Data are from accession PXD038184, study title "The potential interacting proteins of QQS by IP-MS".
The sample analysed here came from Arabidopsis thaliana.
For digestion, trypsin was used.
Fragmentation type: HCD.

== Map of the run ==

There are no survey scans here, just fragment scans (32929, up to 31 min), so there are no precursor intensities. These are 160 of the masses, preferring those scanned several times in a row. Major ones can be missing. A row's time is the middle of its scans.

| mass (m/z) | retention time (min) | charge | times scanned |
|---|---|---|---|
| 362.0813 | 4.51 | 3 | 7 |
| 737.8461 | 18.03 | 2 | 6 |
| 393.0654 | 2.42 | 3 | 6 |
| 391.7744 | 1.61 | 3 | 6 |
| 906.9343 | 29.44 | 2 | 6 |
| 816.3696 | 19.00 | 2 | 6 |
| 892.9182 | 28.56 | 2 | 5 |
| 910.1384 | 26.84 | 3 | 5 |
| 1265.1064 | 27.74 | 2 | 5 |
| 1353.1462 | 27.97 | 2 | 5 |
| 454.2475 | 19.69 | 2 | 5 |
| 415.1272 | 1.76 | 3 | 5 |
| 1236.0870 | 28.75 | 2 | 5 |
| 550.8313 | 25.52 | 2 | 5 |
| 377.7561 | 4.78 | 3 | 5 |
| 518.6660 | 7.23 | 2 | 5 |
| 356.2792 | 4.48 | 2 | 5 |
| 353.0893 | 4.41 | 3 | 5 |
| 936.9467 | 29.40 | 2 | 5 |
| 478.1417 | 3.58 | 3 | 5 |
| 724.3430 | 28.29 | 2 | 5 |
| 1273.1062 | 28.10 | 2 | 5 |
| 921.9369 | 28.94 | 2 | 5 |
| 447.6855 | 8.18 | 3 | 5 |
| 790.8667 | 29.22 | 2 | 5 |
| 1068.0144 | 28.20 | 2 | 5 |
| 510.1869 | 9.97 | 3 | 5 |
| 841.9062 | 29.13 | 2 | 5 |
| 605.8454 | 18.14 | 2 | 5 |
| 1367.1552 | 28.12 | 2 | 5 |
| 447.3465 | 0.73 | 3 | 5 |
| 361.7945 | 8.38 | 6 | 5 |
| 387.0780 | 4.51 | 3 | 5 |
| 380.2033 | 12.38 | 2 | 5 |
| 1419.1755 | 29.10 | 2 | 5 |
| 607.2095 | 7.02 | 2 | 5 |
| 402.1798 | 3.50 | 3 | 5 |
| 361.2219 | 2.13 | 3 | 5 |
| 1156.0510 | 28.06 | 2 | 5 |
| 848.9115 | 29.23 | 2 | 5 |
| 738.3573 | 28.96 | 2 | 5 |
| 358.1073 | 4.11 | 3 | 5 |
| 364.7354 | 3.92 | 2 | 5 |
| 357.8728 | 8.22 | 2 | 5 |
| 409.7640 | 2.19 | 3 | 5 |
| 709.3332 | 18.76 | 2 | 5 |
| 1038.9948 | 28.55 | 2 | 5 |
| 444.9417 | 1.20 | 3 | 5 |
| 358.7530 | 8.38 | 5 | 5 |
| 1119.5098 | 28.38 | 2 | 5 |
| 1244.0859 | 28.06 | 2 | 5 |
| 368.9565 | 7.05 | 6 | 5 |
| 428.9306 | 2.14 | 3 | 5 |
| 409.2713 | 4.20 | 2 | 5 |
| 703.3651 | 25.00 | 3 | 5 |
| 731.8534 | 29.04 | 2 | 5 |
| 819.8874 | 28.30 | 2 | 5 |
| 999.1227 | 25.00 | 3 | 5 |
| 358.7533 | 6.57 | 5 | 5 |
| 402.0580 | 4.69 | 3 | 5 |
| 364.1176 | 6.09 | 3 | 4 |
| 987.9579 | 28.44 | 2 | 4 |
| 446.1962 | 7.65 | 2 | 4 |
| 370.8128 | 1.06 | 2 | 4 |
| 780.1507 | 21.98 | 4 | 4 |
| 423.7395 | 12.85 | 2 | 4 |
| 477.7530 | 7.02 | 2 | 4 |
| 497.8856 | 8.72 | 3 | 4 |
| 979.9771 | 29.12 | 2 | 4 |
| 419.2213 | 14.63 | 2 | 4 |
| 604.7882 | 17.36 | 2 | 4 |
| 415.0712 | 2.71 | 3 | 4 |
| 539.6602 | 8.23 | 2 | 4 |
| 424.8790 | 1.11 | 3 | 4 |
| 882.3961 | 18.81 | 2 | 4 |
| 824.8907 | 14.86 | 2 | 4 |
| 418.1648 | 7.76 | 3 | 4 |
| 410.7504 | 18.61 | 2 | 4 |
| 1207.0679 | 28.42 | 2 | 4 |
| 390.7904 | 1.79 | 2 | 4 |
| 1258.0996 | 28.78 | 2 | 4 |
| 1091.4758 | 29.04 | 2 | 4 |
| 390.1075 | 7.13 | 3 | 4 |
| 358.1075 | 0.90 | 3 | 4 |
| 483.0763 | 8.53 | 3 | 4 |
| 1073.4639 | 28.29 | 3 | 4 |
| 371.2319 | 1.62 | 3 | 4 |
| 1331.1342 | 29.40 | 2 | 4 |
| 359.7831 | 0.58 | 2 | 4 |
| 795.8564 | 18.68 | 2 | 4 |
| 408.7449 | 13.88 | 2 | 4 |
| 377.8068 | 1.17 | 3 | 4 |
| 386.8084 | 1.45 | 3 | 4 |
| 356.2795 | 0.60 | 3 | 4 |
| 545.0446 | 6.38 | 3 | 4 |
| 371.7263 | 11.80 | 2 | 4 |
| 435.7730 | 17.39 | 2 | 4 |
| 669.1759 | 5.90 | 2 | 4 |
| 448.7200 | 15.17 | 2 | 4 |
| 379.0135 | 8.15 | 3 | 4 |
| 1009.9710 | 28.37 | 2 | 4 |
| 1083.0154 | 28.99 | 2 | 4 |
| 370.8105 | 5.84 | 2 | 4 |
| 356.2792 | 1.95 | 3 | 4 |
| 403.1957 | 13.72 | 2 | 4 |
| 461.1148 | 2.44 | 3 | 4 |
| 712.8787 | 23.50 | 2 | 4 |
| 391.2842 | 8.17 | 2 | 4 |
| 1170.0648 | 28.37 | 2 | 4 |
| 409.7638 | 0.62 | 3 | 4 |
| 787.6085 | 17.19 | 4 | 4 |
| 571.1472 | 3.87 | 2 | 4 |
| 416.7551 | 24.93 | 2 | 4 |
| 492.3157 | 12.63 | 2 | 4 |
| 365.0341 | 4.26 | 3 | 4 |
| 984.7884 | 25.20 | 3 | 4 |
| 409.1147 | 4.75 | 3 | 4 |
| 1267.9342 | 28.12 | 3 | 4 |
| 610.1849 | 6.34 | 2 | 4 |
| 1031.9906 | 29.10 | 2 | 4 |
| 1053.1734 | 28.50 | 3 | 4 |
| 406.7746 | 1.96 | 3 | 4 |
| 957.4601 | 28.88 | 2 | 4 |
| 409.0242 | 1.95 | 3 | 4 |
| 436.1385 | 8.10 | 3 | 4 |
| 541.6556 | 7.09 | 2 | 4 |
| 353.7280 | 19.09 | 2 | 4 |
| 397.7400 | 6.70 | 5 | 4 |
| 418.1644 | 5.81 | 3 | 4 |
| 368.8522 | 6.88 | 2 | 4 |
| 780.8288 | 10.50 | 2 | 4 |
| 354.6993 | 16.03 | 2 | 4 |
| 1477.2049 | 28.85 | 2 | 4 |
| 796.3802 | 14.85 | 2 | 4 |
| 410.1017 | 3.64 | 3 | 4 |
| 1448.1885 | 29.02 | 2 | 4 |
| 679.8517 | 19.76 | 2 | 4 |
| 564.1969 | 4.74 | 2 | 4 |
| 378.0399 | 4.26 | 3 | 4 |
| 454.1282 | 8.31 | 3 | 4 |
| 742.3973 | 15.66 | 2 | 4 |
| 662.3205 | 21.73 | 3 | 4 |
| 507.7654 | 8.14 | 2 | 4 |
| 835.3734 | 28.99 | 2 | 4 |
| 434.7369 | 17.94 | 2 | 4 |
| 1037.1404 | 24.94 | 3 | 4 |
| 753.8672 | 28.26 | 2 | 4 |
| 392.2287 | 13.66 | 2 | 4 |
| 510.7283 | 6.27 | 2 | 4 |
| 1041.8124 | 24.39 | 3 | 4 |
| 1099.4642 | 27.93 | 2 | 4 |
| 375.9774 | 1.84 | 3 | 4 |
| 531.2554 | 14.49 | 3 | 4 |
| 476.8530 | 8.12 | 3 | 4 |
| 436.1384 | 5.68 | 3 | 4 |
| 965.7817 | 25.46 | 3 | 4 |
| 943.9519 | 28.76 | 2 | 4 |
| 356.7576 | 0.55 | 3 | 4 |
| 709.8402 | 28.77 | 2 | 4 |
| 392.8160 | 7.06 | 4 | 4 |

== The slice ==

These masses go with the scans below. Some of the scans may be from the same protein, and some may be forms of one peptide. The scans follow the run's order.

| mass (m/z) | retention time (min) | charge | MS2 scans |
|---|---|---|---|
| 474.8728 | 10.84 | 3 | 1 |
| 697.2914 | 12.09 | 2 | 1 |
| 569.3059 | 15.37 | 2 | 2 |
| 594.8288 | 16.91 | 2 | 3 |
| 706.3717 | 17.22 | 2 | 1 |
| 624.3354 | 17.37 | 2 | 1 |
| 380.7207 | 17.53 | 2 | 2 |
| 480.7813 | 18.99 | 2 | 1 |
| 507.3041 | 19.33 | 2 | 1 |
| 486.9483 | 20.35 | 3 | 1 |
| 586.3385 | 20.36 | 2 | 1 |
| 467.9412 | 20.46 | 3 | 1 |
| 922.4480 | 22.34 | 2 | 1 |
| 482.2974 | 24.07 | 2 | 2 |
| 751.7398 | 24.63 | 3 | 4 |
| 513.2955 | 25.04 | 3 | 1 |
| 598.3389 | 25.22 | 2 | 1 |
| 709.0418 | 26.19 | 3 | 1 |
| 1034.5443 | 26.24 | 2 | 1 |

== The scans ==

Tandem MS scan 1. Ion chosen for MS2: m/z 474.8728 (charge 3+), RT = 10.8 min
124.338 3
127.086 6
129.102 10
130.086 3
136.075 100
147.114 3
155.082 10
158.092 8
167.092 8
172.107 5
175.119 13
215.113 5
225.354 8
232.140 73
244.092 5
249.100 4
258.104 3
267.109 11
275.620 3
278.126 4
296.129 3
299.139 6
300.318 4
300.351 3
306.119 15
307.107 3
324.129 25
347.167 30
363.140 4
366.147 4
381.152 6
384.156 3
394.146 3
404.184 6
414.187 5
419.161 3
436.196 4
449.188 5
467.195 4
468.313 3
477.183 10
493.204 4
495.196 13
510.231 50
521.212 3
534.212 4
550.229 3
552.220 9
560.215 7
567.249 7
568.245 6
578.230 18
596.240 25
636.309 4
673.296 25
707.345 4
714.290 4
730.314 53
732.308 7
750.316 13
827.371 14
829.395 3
Putative peptide: [Carbamidomethyl]-EHGNTPGYYDGR - tentative, 60%; EH[Carbamidomethyl]GNTPGYYDGR - doubtful, 10%
Peak assignments for the leading candidate:
int. PG-CO	127.086
immonium Y	136.075
int. PG	155.082
y1-NH3	158.092
y1	175.119
y2-NH3	215.113
y2	232.140
b2-H2O	306.119
b2	324.129
y3	347.167
b3-H2O	363.140
b3	381.152
int. GYY	384.156
y7++	414.187
b4-H2O	477.183
y4-NH3	493.204
b4	495.196
y4	510.231
a5	568.245
b5-H2O	578.230
b5	596.240
y5	673.296
y6	730.314
b7-H2O	732.308
b7	750.316
y7	827.371

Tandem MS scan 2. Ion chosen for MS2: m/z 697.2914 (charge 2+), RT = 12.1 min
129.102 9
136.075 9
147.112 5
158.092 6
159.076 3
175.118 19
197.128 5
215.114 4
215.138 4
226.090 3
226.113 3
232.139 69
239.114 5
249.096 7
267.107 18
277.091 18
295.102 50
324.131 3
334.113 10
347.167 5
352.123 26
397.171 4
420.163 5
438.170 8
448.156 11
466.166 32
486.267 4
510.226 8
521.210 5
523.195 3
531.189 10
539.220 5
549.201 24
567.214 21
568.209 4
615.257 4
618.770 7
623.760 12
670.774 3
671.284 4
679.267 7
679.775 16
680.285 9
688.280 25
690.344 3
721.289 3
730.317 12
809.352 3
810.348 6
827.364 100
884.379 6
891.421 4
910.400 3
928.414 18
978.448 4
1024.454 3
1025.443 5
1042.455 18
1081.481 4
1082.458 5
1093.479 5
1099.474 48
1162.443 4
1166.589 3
Putative peptide: [Formyl]-EHGNTPGYYDGR - fairly confident, 90%
Peak assignments:
immonium Y	136.075
y1-NH3	158.092
y1	175.118
y2-NH3	215.114
y2	232.139
a2	267.107
b2-H2O	277.091
b2	295.102
a3	324.131
b3-H2O	334.113
y3	347.167
b3	352.123
a4	438.170
b4-H2O	448.156
b4	466.166
y4	510.226
a5	539.220
b5-H2O	549.201
b5	567.214
y11++	618.770
parent-H2O++	688.280
b7	721.289
y6	730.317
y7-H2O	809.352
y7	827.364
y8-H2O	910.400
y8	928.414
y9-H2O	1024.454
y9	1042.455
y10-NH3	1082.458
y10	1099.474
b10	1162.443

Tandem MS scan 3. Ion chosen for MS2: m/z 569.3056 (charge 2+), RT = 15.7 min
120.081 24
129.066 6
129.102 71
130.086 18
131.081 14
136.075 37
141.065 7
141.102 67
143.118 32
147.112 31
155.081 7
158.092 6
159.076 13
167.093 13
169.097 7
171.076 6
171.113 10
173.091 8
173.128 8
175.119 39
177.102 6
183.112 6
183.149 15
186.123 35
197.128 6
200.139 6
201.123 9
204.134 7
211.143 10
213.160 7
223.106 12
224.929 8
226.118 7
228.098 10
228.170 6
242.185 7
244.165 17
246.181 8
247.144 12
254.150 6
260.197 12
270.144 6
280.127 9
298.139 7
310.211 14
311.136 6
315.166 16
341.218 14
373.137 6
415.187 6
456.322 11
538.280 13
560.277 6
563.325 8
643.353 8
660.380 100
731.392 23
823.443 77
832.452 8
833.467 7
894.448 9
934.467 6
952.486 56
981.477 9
Putative peptide: [Carbamidomethyl]-KEYPGAFIR - leaning, 80%; K[Carbamidomethyl]EYPGAFIR - doubtful, 5%
Peak assignments for the leading candidate:
immonium F	120.081
immonium Y	136.075
y1-NH3	158.092
y1	175.119
b1	186.123
int. PGA	226.118
b2-NH3	298.139
b2	315.166
y5	563.325
y6-NH3	643.353
y6	660.380
y7	823.443
y8-H2O	934.467
y8	952.486

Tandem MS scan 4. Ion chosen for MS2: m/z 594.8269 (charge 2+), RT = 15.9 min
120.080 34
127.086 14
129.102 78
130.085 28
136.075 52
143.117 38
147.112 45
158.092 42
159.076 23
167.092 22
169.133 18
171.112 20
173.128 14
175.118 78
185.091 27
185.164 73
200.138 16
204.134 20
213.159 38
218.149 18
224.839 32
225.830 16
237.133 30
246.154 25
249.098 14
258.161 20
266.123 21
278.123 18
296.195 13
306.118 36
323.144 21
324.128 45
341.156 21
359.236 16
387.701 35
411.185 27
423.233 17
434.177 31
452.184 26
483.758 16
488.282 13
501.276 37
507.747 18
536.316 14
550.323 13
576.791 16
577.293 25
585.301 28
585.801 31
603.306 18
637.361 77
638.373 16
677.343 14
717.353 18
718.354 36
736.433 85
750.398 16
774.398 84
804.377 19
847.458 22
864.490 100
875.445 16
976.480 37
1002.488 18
Putative peptide: VLTTPTSD[Carbamidomethyl]LGK - leaning, 70%
Peak assignments:
y1-H2O	129.102
y1-NH3	130.085
y1	147.112
a2	185.164
y2	204.134
b2	213.159
b3-H2O	296.195
y7++	387.701
y6	677.343
y7	774.398
y8	875.445
y9	976.480

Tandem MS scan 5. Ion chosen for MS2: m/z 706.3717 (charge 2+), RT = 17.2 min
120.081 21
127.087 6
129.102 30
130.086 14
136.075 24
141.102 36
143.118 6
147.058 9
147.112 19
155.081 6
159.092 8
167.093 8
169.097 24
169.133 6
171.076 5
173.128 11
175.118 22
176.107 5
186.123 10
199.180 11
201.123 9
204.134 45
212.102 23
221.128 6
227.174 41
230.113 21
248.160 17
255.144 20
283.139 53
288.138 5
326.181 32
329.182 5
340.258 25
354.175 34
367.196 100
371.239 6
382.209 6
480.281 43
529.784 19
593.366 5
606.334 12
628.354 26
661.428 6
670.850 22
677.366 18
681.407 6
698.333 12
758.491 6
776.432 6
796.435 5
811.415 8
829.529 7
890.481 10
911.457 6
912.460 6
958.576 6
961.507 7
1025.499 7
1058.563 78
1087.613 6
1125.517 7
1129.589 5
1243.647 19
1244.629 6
Putative peptide: APGGAPANVAC[Propionamide]AITK - leaning, 70%
Peak assignments:
y1-H2O	129.102
y1-NH3	130.086
a2	141.102
y1	147.112
b2	169.097
int. PGG	212.102
y2	248.160
a4	255.144
b4	283.139
a5	326.181
b5	354.175
int. PANV	382.209
y10++	529.784
y5	606.334
y14++	670.850
y6	677.366
y7	776.432
y8	890.481
y9	961.507
y10	1058.563
y11	1129.589
y13	1243.647

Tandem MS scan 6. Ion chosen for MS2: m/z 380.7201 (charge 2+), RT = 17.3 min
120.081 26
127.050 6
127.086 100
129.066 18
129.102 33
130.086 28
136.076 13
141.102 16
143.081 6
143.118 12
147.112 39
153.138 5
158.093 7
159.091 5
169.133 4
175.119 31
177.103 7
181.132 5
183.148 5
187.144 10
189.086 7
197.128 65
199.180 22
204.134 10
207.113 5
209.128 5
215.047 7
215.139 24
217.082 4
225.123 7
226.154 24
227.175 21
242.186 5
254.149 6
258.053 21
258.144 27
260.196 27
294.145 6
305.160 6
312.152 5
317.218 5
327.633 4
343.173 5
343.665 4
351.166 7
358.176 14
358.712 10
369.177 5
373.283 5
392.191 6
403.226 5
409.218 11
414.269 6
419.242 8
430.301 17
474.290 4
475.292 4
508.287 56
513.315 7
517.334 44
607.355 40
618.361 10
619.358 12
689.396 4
Putative peptide: AAGFGPLK - fairly confident, 90%
Peak assignments:
immonium F	120.081
y1-H2O	129.102
y1-NH3	130.086
b2	143.081
y1	147.112
y2-H2O	242.186
y2	260.196
y4	414.269
y6	618.361
y7	689.396

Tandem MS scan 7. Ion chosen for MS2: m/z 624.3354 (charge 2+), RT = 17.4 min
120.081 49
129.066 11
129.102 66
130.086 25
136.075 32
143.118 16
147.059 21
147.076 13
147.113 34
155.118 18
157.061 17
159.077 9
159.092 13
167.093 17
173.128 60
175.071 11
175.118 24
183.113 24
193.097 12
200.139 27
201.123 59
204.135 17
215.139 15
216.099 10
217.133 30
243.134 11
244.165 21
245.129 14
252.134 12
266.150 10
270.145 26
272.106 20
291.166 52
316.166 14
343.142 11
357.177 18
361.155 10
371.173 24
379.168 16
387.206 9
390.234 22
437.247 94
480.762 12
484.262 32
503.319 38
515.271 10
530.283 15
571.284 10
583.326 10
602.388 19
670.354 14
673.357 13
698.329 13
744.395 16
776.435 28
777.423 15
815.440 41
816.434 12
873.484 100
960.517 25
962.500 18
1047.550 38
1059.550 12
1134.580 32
Putative peptide: LSSSPC[Propionamide]VLVSGK - fairly confident, 90%
Peak assignments:
y1-H2O	129.102
y1-NH3	130.086
int. SS-CO	147.076
y1	147.113
int. SS-H2O	157.061
a2	173.128
int. SS	175.071
b2-H2O	183.113
b2	201.123
y2	204.135
b3-H2O	270.145
int. PC[Propionamide]	272.106
y3	291.166
b4-H2O	357.177
int. PC[Propionamide]V	371.173
int. C[Propionamide]VL	387.206
y4	390.234
y8++	437.247
y9++	480.762
int. PC[Propionamide]VL	484.262
y5	503.319
y10-H2O++	515.271
int. PC[Propionamide]VLV	583.326
y6	602.388
y7	776.435
y8	873.484
y9	960.517
y10	1047.550
y11	1134.580

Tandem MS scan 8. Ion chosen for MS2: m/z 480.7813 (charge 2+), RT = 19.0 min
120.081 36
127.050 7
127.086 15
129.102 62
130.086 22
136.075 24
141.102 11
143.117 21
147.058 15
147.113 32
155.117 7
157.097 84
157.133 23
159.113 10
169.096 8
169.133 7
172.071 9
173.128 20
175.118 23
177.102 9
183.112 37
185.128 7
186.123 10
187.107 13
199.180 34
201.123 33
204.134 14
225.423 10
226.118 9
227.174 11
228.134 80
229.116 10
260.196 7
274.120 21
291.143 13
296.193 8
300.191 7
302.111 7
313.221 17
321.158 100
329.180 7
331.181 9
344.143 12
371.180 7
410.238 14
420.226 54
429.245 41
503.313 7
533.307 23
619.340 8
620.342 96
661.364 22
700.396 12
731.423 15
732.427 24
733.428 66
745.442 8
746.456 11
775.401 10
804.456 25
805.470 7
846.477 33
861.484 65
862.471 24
Putative peptide: VGALSIVC[Propionamide]K - fairly confident, 90%
Peak assignments:
a2	129.102
y1-NH3	130.086
y1	147.113
b2	157.097
int. AL-CO	157.133
int. LS-CO	173.128
int. LS-H2O	183.112
int. AL	185.128
int. LS	201.123
b3	228.134
int. VC[Propionamide]	274.120
int. SIV	300.191
y2	321.158
int. GALS	329.180
b5-H2O	410.238
y3	420.226
y4	533.307
y5	620.342
y6	733.428
y7	804.456
y8	861.484

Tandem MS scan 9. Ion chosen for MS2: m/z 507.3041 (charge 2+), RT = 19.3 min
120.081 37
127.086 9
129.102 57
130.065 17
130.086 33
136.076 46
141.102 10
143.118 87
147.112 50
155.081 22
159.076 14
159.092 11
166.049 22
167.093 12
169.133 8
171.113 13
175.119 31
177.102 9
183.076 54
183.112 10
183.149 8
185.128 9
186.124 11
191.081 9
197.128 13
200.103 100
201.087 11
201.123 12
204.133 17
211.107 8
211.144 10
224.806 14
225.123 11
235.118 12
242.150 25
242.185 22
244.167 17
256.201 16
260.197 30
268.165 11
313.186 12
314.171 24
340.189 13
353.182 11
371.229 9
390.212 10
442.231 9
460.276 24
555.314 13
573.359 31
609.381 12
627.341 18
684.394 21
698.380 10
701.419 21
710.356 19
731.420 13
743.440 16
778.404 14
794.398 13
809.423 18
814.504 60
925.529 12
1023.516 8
Putative peptide: AQLQLAEIK - confident, 99%
Peak assignments:
y1-H2O	129.102
y1-NH3	130.086
y1	147.112
b2-NH3	183.076
b2	200.103
y2-H2O	242.185
y2	260.197
b3	313.186
int. LAE	314.171
y3-H2O	371.229
int. QLAE	442.231
y4	460.276
y5	573.359
y6-NH3	684.394
y6	701.419
y7	814.504
y8-NH3	925.529

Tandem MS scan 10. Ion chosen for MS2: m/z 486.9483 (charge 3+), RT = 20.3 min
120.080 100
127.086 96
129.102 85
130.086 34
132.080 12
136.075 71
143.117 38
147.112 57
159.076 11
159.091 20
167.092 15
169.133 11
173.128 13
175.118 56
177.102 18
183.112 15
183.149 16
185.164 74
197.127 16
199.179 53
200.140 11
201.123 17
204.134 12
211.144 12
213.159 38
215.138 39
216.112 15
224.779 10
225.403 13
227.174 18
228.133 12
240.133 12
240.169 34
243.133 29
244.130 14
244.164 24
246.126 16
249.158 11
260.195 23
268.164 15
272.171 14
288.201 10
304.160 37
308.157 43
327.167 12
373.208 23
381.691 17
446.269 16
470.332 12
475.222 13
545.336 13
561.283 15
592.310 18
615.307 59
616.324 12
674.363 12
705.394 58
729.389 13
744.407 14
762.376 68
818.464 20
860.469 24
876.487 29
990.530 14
Putative peptide: ILEINPDH[Carbamidomethyl]PIIK - doubtful, 25%; ILEINPD[Carbamidomethyl]HPIIK - doubtful, 15%
Peak assignments for the leading candidate:
y1-H2O	129.102
y1-NH3	130.086
y1	147.112
a2	199.179
b2	227.174
y2	260.195
y4	470.332
y7	876.487
y8	990.530

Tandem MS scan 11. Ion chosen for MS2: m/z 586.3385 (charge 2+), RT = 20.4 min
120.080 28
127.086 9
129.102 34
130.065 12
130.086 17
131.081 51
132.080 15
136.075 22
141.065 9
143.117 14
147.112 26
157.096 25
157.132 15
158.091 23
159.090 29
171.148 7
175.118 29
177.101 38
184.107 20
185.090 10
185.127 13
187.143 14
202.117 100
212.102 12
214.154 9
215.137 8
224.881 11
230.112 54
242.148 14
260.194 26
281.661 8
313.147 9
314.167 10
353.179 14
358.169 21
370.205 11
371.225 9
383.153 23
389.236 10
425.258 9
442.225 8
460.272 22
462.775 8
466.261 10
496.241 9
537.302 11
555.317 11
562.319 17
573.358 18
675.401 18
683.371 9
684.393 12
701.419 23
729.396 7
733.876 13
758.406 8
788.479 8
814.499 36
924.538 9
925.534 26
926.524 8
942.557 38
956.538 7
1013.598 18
Against scan 9, the neutral mass is about 158.07 Da heavier. Recurring here: that scan's y1, y2, y4, y5, y6 and y7. Moved by the same mass: scan 9's b2 to 358.169 (b3 here).
Putative peptide: [Carbamidomethyl]-TAQLQLAEIK - leaning, 70%
Peak assignments:
y1-H2O	129.102
y1-NH3	130.086
a1	131.081
y1	147.112
int. LA-CO	157.132
int. LA	185.127
a2	202.117
b2-H2O	212.102
int. QL-CO	214.154
b2	230.112
int. QL	242.148
y2	260.194
int. LAE	314.167
b3	358.169
int. QLQ	370.205
y3-H2O	371.225
y3	389.236
int. QLAE	442.225
y4	460.272
y8-H2O++	462.775
y5	573.358
y6-NH3	684.393
y6	701.419
y7	814.499
y8-H2O	924.538
y8-NH3	925.534
y8	942.557
y9	1013.598

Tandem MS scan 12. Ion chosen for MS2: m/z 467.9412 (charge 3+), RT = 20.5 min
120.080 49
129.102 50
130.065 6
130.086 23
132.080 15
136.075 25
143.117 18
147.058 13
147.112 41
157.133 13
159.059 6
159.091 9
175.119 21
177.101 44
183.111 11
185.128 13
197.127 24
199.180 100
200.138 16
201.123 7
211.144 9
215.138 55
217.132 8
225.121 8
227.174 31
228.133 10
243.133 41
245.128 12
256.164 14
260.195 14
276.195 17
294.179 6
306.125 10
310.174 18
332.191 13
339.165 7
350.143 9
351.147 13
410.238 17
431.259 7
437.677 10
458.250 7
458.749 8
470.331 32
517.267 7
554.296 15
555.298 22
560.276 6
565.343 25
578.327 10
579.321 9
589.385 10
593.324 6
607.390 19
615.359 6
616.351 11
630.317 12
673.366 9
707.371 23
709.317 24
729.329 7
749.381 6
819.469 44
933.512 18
Putative peptide: ILEINPDHPIIK - confident, 99%
Peak assignments:
y1-H2O	129.102
y1-NH3	130.086
y1	147.112
a2	199.180
b2	227.174
y2	260.195
int. PDH	350.143
y7++	410.238
y8-H2O++	458.250
y8-NH3++	458.749
y4	470.331
int. PDHPI	560.276
y10-H2O++	579.321
y5	607.390
int. PDHPII	673.366
y7	819.469
y8	933.512

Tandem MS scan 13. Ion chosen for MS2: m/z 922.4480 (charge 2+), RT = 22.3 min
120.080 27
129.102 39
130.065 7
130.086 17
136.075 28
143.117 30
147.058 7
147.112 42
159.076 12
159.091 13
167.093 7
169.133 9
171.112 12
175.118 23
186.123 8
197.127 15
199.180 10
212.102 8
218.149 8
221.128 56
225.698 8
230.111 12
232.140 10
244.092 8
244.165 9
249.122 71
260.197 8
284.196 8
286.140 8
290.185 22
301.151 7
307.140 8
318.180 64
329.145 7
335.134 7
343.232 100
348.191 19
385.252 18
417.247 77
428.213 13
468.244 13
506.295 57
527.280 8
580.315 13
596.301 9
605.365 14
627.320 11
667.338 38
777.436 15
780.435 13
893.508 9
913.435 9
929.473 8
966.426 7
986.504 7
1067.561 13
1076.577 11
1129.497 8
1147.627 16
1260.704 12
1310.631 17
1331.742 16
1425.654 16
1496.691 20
Putative peptide: TFVADGGEC[Propionamide]LIAQSYAK - fairly confident, 90%
Peak assignments:
immonium F	120.080
y1-H2O	129.102
y1-NH3	130.086
immonium Y	136.075
y1	147.112
y2	218.149
a2	221.128
int. ADG	244.092
b2	249.122
int. VAD	286.140
int. FVA	318.180
b3	348.191
y4	468.244
y5	596.301
y6	667.338
y8	893.508
parent-H2O++	913.435
y9	1067.561
y12	1310.631
y13	1425.654
y14	1496.691

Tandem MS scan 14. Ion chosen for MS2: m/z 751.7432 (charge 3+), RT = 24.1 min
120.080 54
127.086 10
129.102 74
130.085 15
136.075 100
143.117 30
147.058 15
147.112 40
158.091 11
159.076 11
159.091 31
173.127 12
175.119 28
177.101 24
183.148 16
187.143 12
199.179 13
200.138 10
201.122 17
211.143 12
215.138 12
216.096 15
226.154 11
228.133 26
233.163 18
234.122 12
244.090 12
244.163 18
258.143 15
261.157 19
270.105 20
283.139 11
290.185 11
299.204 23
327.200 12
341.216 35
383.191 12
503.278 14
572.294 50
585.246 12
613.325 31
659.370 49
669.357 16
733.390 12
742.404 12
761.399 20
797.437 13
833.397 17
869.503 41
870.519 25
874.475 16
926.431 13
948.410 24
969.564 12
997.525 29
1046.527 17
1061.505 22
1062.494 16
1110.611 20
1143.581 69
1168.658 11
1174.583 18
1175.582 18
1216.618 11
Putative peptide: KKFETLSYLPD[Carbamidomethyl]LSDVELAK - tentative, 40%
Peak assignments:
immonium F	120.080
b2++	129.102
y1-NH3	130.085
immonium Y	136.075
y1	147.112
y2-H2O	200.138
y2-NH3	201.122
int. LPD[Carbamidomethyl]	383.191
y10++	572.294
int. PD[Carbamidomethyl]LSD	585.246
y7	761.399
y8	874.475
b8	997.525
y9	1046.527
b9	1110.611
y10	1143.581

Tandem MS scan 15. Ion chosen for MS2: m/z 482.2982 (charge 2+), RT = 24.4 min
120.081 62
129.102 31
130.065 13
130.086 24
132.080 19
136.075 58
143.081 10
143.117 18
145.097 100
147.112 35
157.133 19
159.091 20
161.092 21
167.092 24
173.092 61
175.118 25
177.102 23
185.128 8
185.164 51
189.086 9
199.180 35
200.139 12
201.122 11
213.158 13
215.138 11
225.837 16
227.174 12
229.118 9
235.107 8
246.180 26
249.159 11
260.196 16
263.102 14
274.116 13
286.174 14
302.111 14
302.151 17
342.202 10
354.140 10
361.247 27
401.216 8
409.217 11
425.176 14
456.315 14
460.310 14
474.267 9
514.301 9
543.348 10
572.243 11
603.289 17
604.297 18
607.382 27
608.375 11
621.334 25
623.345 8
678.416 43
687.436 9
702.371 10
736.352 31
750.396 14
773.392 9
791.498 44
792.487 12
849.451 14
Putative peptide: TALAFVTLK - confident, 99%
Peak assignments:
immonium F	120.081
y1-H2O	129.102
y1-NH3	130.086
a2	145.097
y1	147.112
b2	173.092
y2	260.196
b3	286.174
y3	361.247
y4	460.310
y5	607.382
y6	678.416
y7	791.498

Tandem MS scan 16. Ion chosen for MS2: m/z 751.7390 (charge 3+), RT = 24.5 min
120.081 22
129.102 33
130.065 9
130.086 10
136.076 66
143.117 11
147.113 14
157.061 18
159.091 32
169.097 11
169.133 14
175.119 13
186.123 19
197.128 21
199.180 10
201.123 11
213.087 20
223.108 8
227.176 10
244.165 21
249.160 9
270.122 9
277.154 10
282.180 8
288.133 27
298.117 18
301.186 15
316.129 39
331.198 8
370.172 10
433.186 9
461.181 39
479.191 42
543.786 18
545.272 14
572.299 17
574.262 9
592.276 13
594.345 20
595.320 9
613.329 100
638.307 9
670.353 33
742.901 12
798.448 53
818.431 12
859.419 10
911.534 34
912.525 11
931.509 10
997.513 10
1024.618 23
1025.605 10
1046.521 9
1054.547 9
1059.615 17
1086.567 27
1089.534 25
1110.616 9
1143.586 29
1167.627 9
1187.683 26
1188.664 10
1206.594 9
Putative peptide: unknown

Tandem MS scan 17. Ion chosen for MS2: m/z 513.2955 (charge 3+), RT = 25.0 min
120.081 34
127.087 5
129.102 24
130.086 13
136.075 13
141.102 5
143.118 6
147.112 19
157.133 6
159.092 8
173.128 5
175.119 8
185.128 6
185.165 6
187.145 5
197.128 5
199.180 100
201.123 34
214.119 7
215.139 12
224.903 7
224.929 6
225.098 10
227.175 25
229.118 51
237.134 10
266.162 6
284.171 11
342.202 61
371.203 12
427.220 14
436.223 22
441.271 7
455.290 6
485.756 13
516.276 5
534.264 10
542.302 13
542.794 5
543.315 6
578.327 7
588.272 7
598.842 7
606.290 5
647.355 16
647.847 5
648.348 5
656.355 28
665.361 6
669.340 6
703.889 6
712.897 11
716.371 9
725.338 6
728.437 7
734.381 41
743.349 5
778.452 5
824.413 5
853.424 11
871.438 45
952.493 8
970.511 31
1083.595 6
Putative peptide: LLDLIVHSLYSHK - confident, 99%
Peak assignments:
y1-H2O	129.102
y1-NH3	130.086
immonium Y	136.075
y1	147.112
int. SL-CO	173.128
a2	199.180
int. SL	201.123
int. HS	225.098
b2	227.175
int. LD	229.118
int. VH	237.134
y2-H2O	266.162
y2	284.171
b3	342.202
y3	371.203
y7-H2O++	427.220
y7++	436.223
int. DLIV	441.271
b4	455.290
y8++	485.756
y4	534.264
y9++	542.302
y10++	598.842
y5	647.355
y11-NH3++	647.847
y11-NH3++ isotope	648.348
y11++	656.355
y12-H2O++	703.889
y12++	712.897
y6-H2O	716.371
y6	734.381
y7-H2O	853.424
y7	871.438
y8-H2O	952.493
y8	970.511
y9	1083.595

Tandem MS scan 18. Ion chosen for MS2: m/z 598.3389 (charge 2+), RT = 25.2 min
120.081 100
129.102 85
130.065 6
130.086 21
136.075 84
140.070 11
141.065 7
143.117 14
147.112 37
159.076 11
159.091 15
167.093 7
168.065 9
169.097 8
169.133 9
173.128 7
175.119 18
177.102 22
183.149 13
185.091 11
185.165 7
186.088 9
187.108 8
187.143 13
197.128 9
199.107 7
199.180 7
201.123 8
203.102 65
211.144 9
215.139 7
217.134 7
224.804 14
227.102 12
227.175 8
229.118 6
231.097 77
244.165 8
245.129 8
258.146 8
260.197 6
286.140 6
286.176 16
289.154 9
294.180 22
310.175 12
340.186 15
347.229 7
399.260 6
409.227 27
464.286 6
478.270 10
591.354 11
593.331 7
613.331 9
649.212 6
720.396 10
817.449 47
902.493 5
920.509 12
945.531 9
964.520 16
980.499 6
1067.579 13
Putative peptide: KFDLVEGIFK - confident, 99%
Peak assignments:
immonium F	120.081
y1-H2O	129.102
y1-NH3	130.086
y1	147.112
int. VEG	286.140
y2	294.180
y4	464.286
y5	593.331
b8	902.493
y8	920.509
y9	1067.579

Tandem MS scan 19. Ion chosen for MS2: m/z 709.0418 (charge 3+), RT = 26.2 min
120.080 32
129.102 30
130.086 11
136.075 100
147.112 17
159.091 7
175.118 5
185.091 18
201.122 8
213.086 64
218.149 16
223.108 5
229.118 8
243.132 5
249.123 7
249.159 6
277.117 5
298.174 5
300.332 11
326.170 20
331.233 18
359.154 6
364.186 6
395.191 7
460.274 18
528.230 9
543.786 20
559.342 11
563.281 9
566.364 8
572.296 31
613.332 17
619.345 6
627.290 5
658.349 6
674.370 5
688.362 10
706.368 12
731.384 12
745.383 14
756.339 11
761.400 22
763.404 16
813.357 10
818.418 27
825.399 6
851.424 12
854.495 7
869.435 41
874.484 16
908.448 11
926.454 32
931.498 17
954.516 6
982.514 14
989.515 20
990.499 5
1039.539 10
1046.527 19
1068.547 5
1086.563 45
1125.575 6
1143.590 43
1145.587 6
Putative peptide: [Carbamidomethyl]-KFETLSYLPDLSDVELAK - doubtful, 30%; KFE[Carbamidomethyl]TLSYLPDLSDVELAK - doubtful, 25%; KFETLSYLPD[Carbamidomethyl]LSDVELAK - doubtful, 15%
Peak assignments for the leading candidate:
immonium F	120.080
y1-H2O	129.102
y1-NH3	130.086
immonium Y	136.075
y1	147.112
int. PD-CO	185.091
y2-NH3	201.122
int. PD	213.086
y2	218.149
b3-NH3++	223.108
int. DL	229.118
int. EL	243.132
int. FE-CO	249.123
int. FE	277.117
int. LPD	326.170
y3	331.233
int. LSY	364.186
y4	460.274
int. PDLSD	528.230
y10++	543.786
y5	559.342
b4	563.281
b5-H2O	658.349
y6	674.370
b6-H2O	745.383
y7	761.400
y8	874.484
b7-H2O	908.448
b7	926.454
y9	989.515
b8	1039.539
y10-H2O	1068.547
y10	1086.563

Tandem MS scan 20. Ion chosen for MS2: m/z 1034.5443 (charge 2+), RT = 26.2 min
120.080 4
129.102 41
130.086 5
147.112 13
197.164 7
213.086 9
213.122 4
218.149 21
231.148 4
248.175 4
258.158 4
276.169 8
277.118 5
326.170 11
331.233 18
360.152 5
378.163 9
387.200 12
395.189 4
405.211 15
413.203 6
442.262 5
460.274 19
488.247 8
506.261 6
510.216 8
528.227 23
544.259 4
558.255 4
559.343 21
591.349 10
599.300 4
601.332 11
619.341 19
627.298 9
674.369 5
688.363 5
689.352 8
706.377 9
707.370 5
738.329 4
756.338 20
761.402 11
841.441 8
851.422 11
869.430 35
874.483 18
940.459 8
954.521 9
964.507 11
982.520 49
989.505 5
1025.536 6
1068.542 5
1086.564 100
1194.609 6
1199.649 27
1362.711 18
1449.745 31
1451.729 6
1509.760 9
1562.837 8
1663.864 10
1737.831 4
Putative peptide: KFETLSYLPDLSDVELAK - confident, 99%
Peak assignments:
immonium F	120.080
y1-H2O	129.102
y1-NH3	130.086
y1	147.112
int. PD	213.086
y2	218.149
a2	248.175
b2-H2O	258.158
b2	276.169
int. FE	277.118
int. LPD	326.170
y3	331.233
int. FET-H2O	360.152
int. FET	378.163
b3-H2O	387.200
b3	405.211
int. PDLS	413.203
y4-H2O	442.262
y4	460.274
b4-H2O	488.247
b4	506.261
int. PDLSD	528.227
y5	559.343
a5	591.349
b5-H2O	601.332
b5	619.341
int. PDLSDV	627.298
y6	674.369
b6-H2O	688.363
b6-NH3	689.352
b6	706.377
y7	761.402
a7	841.441
b7-H2O	851.422
b7	869.430
y8	874.483
a8	954.521
b8-H2O	964.507
b8	982.520
y9	989.505
parent-H2O++	1025.536
y10-H2O	1068.542
y10	1086.564
b10	1194.609
y11	1199.649
y12	1362.711
y13	1449.745
b13	1509.760
y14	1562.837
y15	1663.864
b15	1737.831

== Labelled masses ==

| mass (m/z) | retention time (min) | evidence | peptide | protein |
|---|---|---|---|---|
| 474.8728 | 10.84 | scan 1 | [Carbamidomethyl]-EHGNTPGYYDGR (uncertain) | RBCS-2B (or a close relative), if the peptide is right |
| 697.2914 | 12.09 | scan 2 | [Formyl]-EHGNTPGYYDGR | RBCS-2B (or a close relative) |
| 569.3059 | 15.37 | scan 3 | [Carbamidomethyl]-KEYPGAFIR (site uncertain) | RBCS-2B (or a close relative) |
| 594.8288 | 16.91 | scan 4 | VLTTPTSD[Carbamidomethyl]LGK (uncertain) | RPN10, if the peptide is right |
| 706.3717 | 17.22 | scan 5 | APGGAPANVAC[Propionamide]AITK (uncertain) | At4g10260, if the peptide is right |
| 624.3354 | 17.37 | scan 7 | LSSSPC[Propionamide]VLVSGK | HSP90-5 (or a close relative) |
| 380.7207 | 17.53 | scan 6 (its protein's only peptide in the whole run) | AAGFGPLK | Ribosomal RNA-processing protein 40 (A0A5S9X1D0) (rests on one peptide) |
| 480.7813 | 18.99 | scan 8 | VGALSIVC[Propionamide]K | ASP2 (or a close relative) |
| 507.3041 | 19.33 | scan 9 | AQLQLAEIK | LHCB4.1 (or a close relative) |
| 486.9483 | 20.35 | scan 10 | ILEINPDH[Carbamidomethyl]PIIK (only a guess) | HSP90-5, if the peptide is right |
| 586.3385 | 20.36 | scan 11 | [Carbamidomethyl]-TAQLQLAEIK (uncertain) | LHCB4.1, if the peptide is right |
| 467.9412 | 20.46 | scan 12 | ILEINPDHPIIK | HSP90-5 |
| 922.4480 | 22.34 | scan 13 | TFVADGGEC[Propionamide]LIAQSYAK | ASP2 |
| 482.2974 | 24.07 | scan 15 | TALAFVTLK | At4g10260 |
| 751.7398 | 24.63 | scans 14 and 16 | KKFETLSYLPD[Carbamidomethyl]LSDVELAK (only a guess) | RBCS-2B (or a close relative), if the peptide is right |
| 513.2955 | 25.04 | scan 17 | LLDLIVHSLYSHK | HSP90-5 |
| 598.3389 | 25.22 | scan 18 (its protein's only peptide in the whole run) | KFDLVEGIFK | At3g13160 (rests on one peptide) |
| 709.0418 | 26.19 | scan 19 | [Carbamidomethyl]-KFETLSYLPDLSDVELAK (only a guess) | RBCS-2B (or a close relative), if the peptide is right |
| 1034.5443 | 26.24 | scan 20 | KFETLSYLPDLSDVELAK | RBCS-2B (or a close relative) |

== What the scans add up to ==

- Scans 2, 3 and 20: 3 peptides of Ribulose bisphosphate carboxylase small subunit 2B, chloroplastic (RBCS-2B, P10797). These scans cover residues 66-83, 109-120 and 147-155 of its 181 residues. Each could also come from a close relative. Scans 1, 14 and 19 may belong here too.
- Scans 7, 12 and 17: 3 peptides of Heat shock protein 90-5, chloroplastic (HSP90-5, Q9SIF2). These scans cover residues 88-100, 633-644 and 674-685 of its 780 residues. 1 of the peptides could also come from a close relative. Scan 10 may belong here too.
- Scans 8 and 13: 2 peptides of Aspartate aminotransferase, cytoplasmic isozyme 1 (ASP2, P46645). These scans cover residues 235-251 and 260-268 of its 405 residues. 1 of the peptides could also come from a close relative.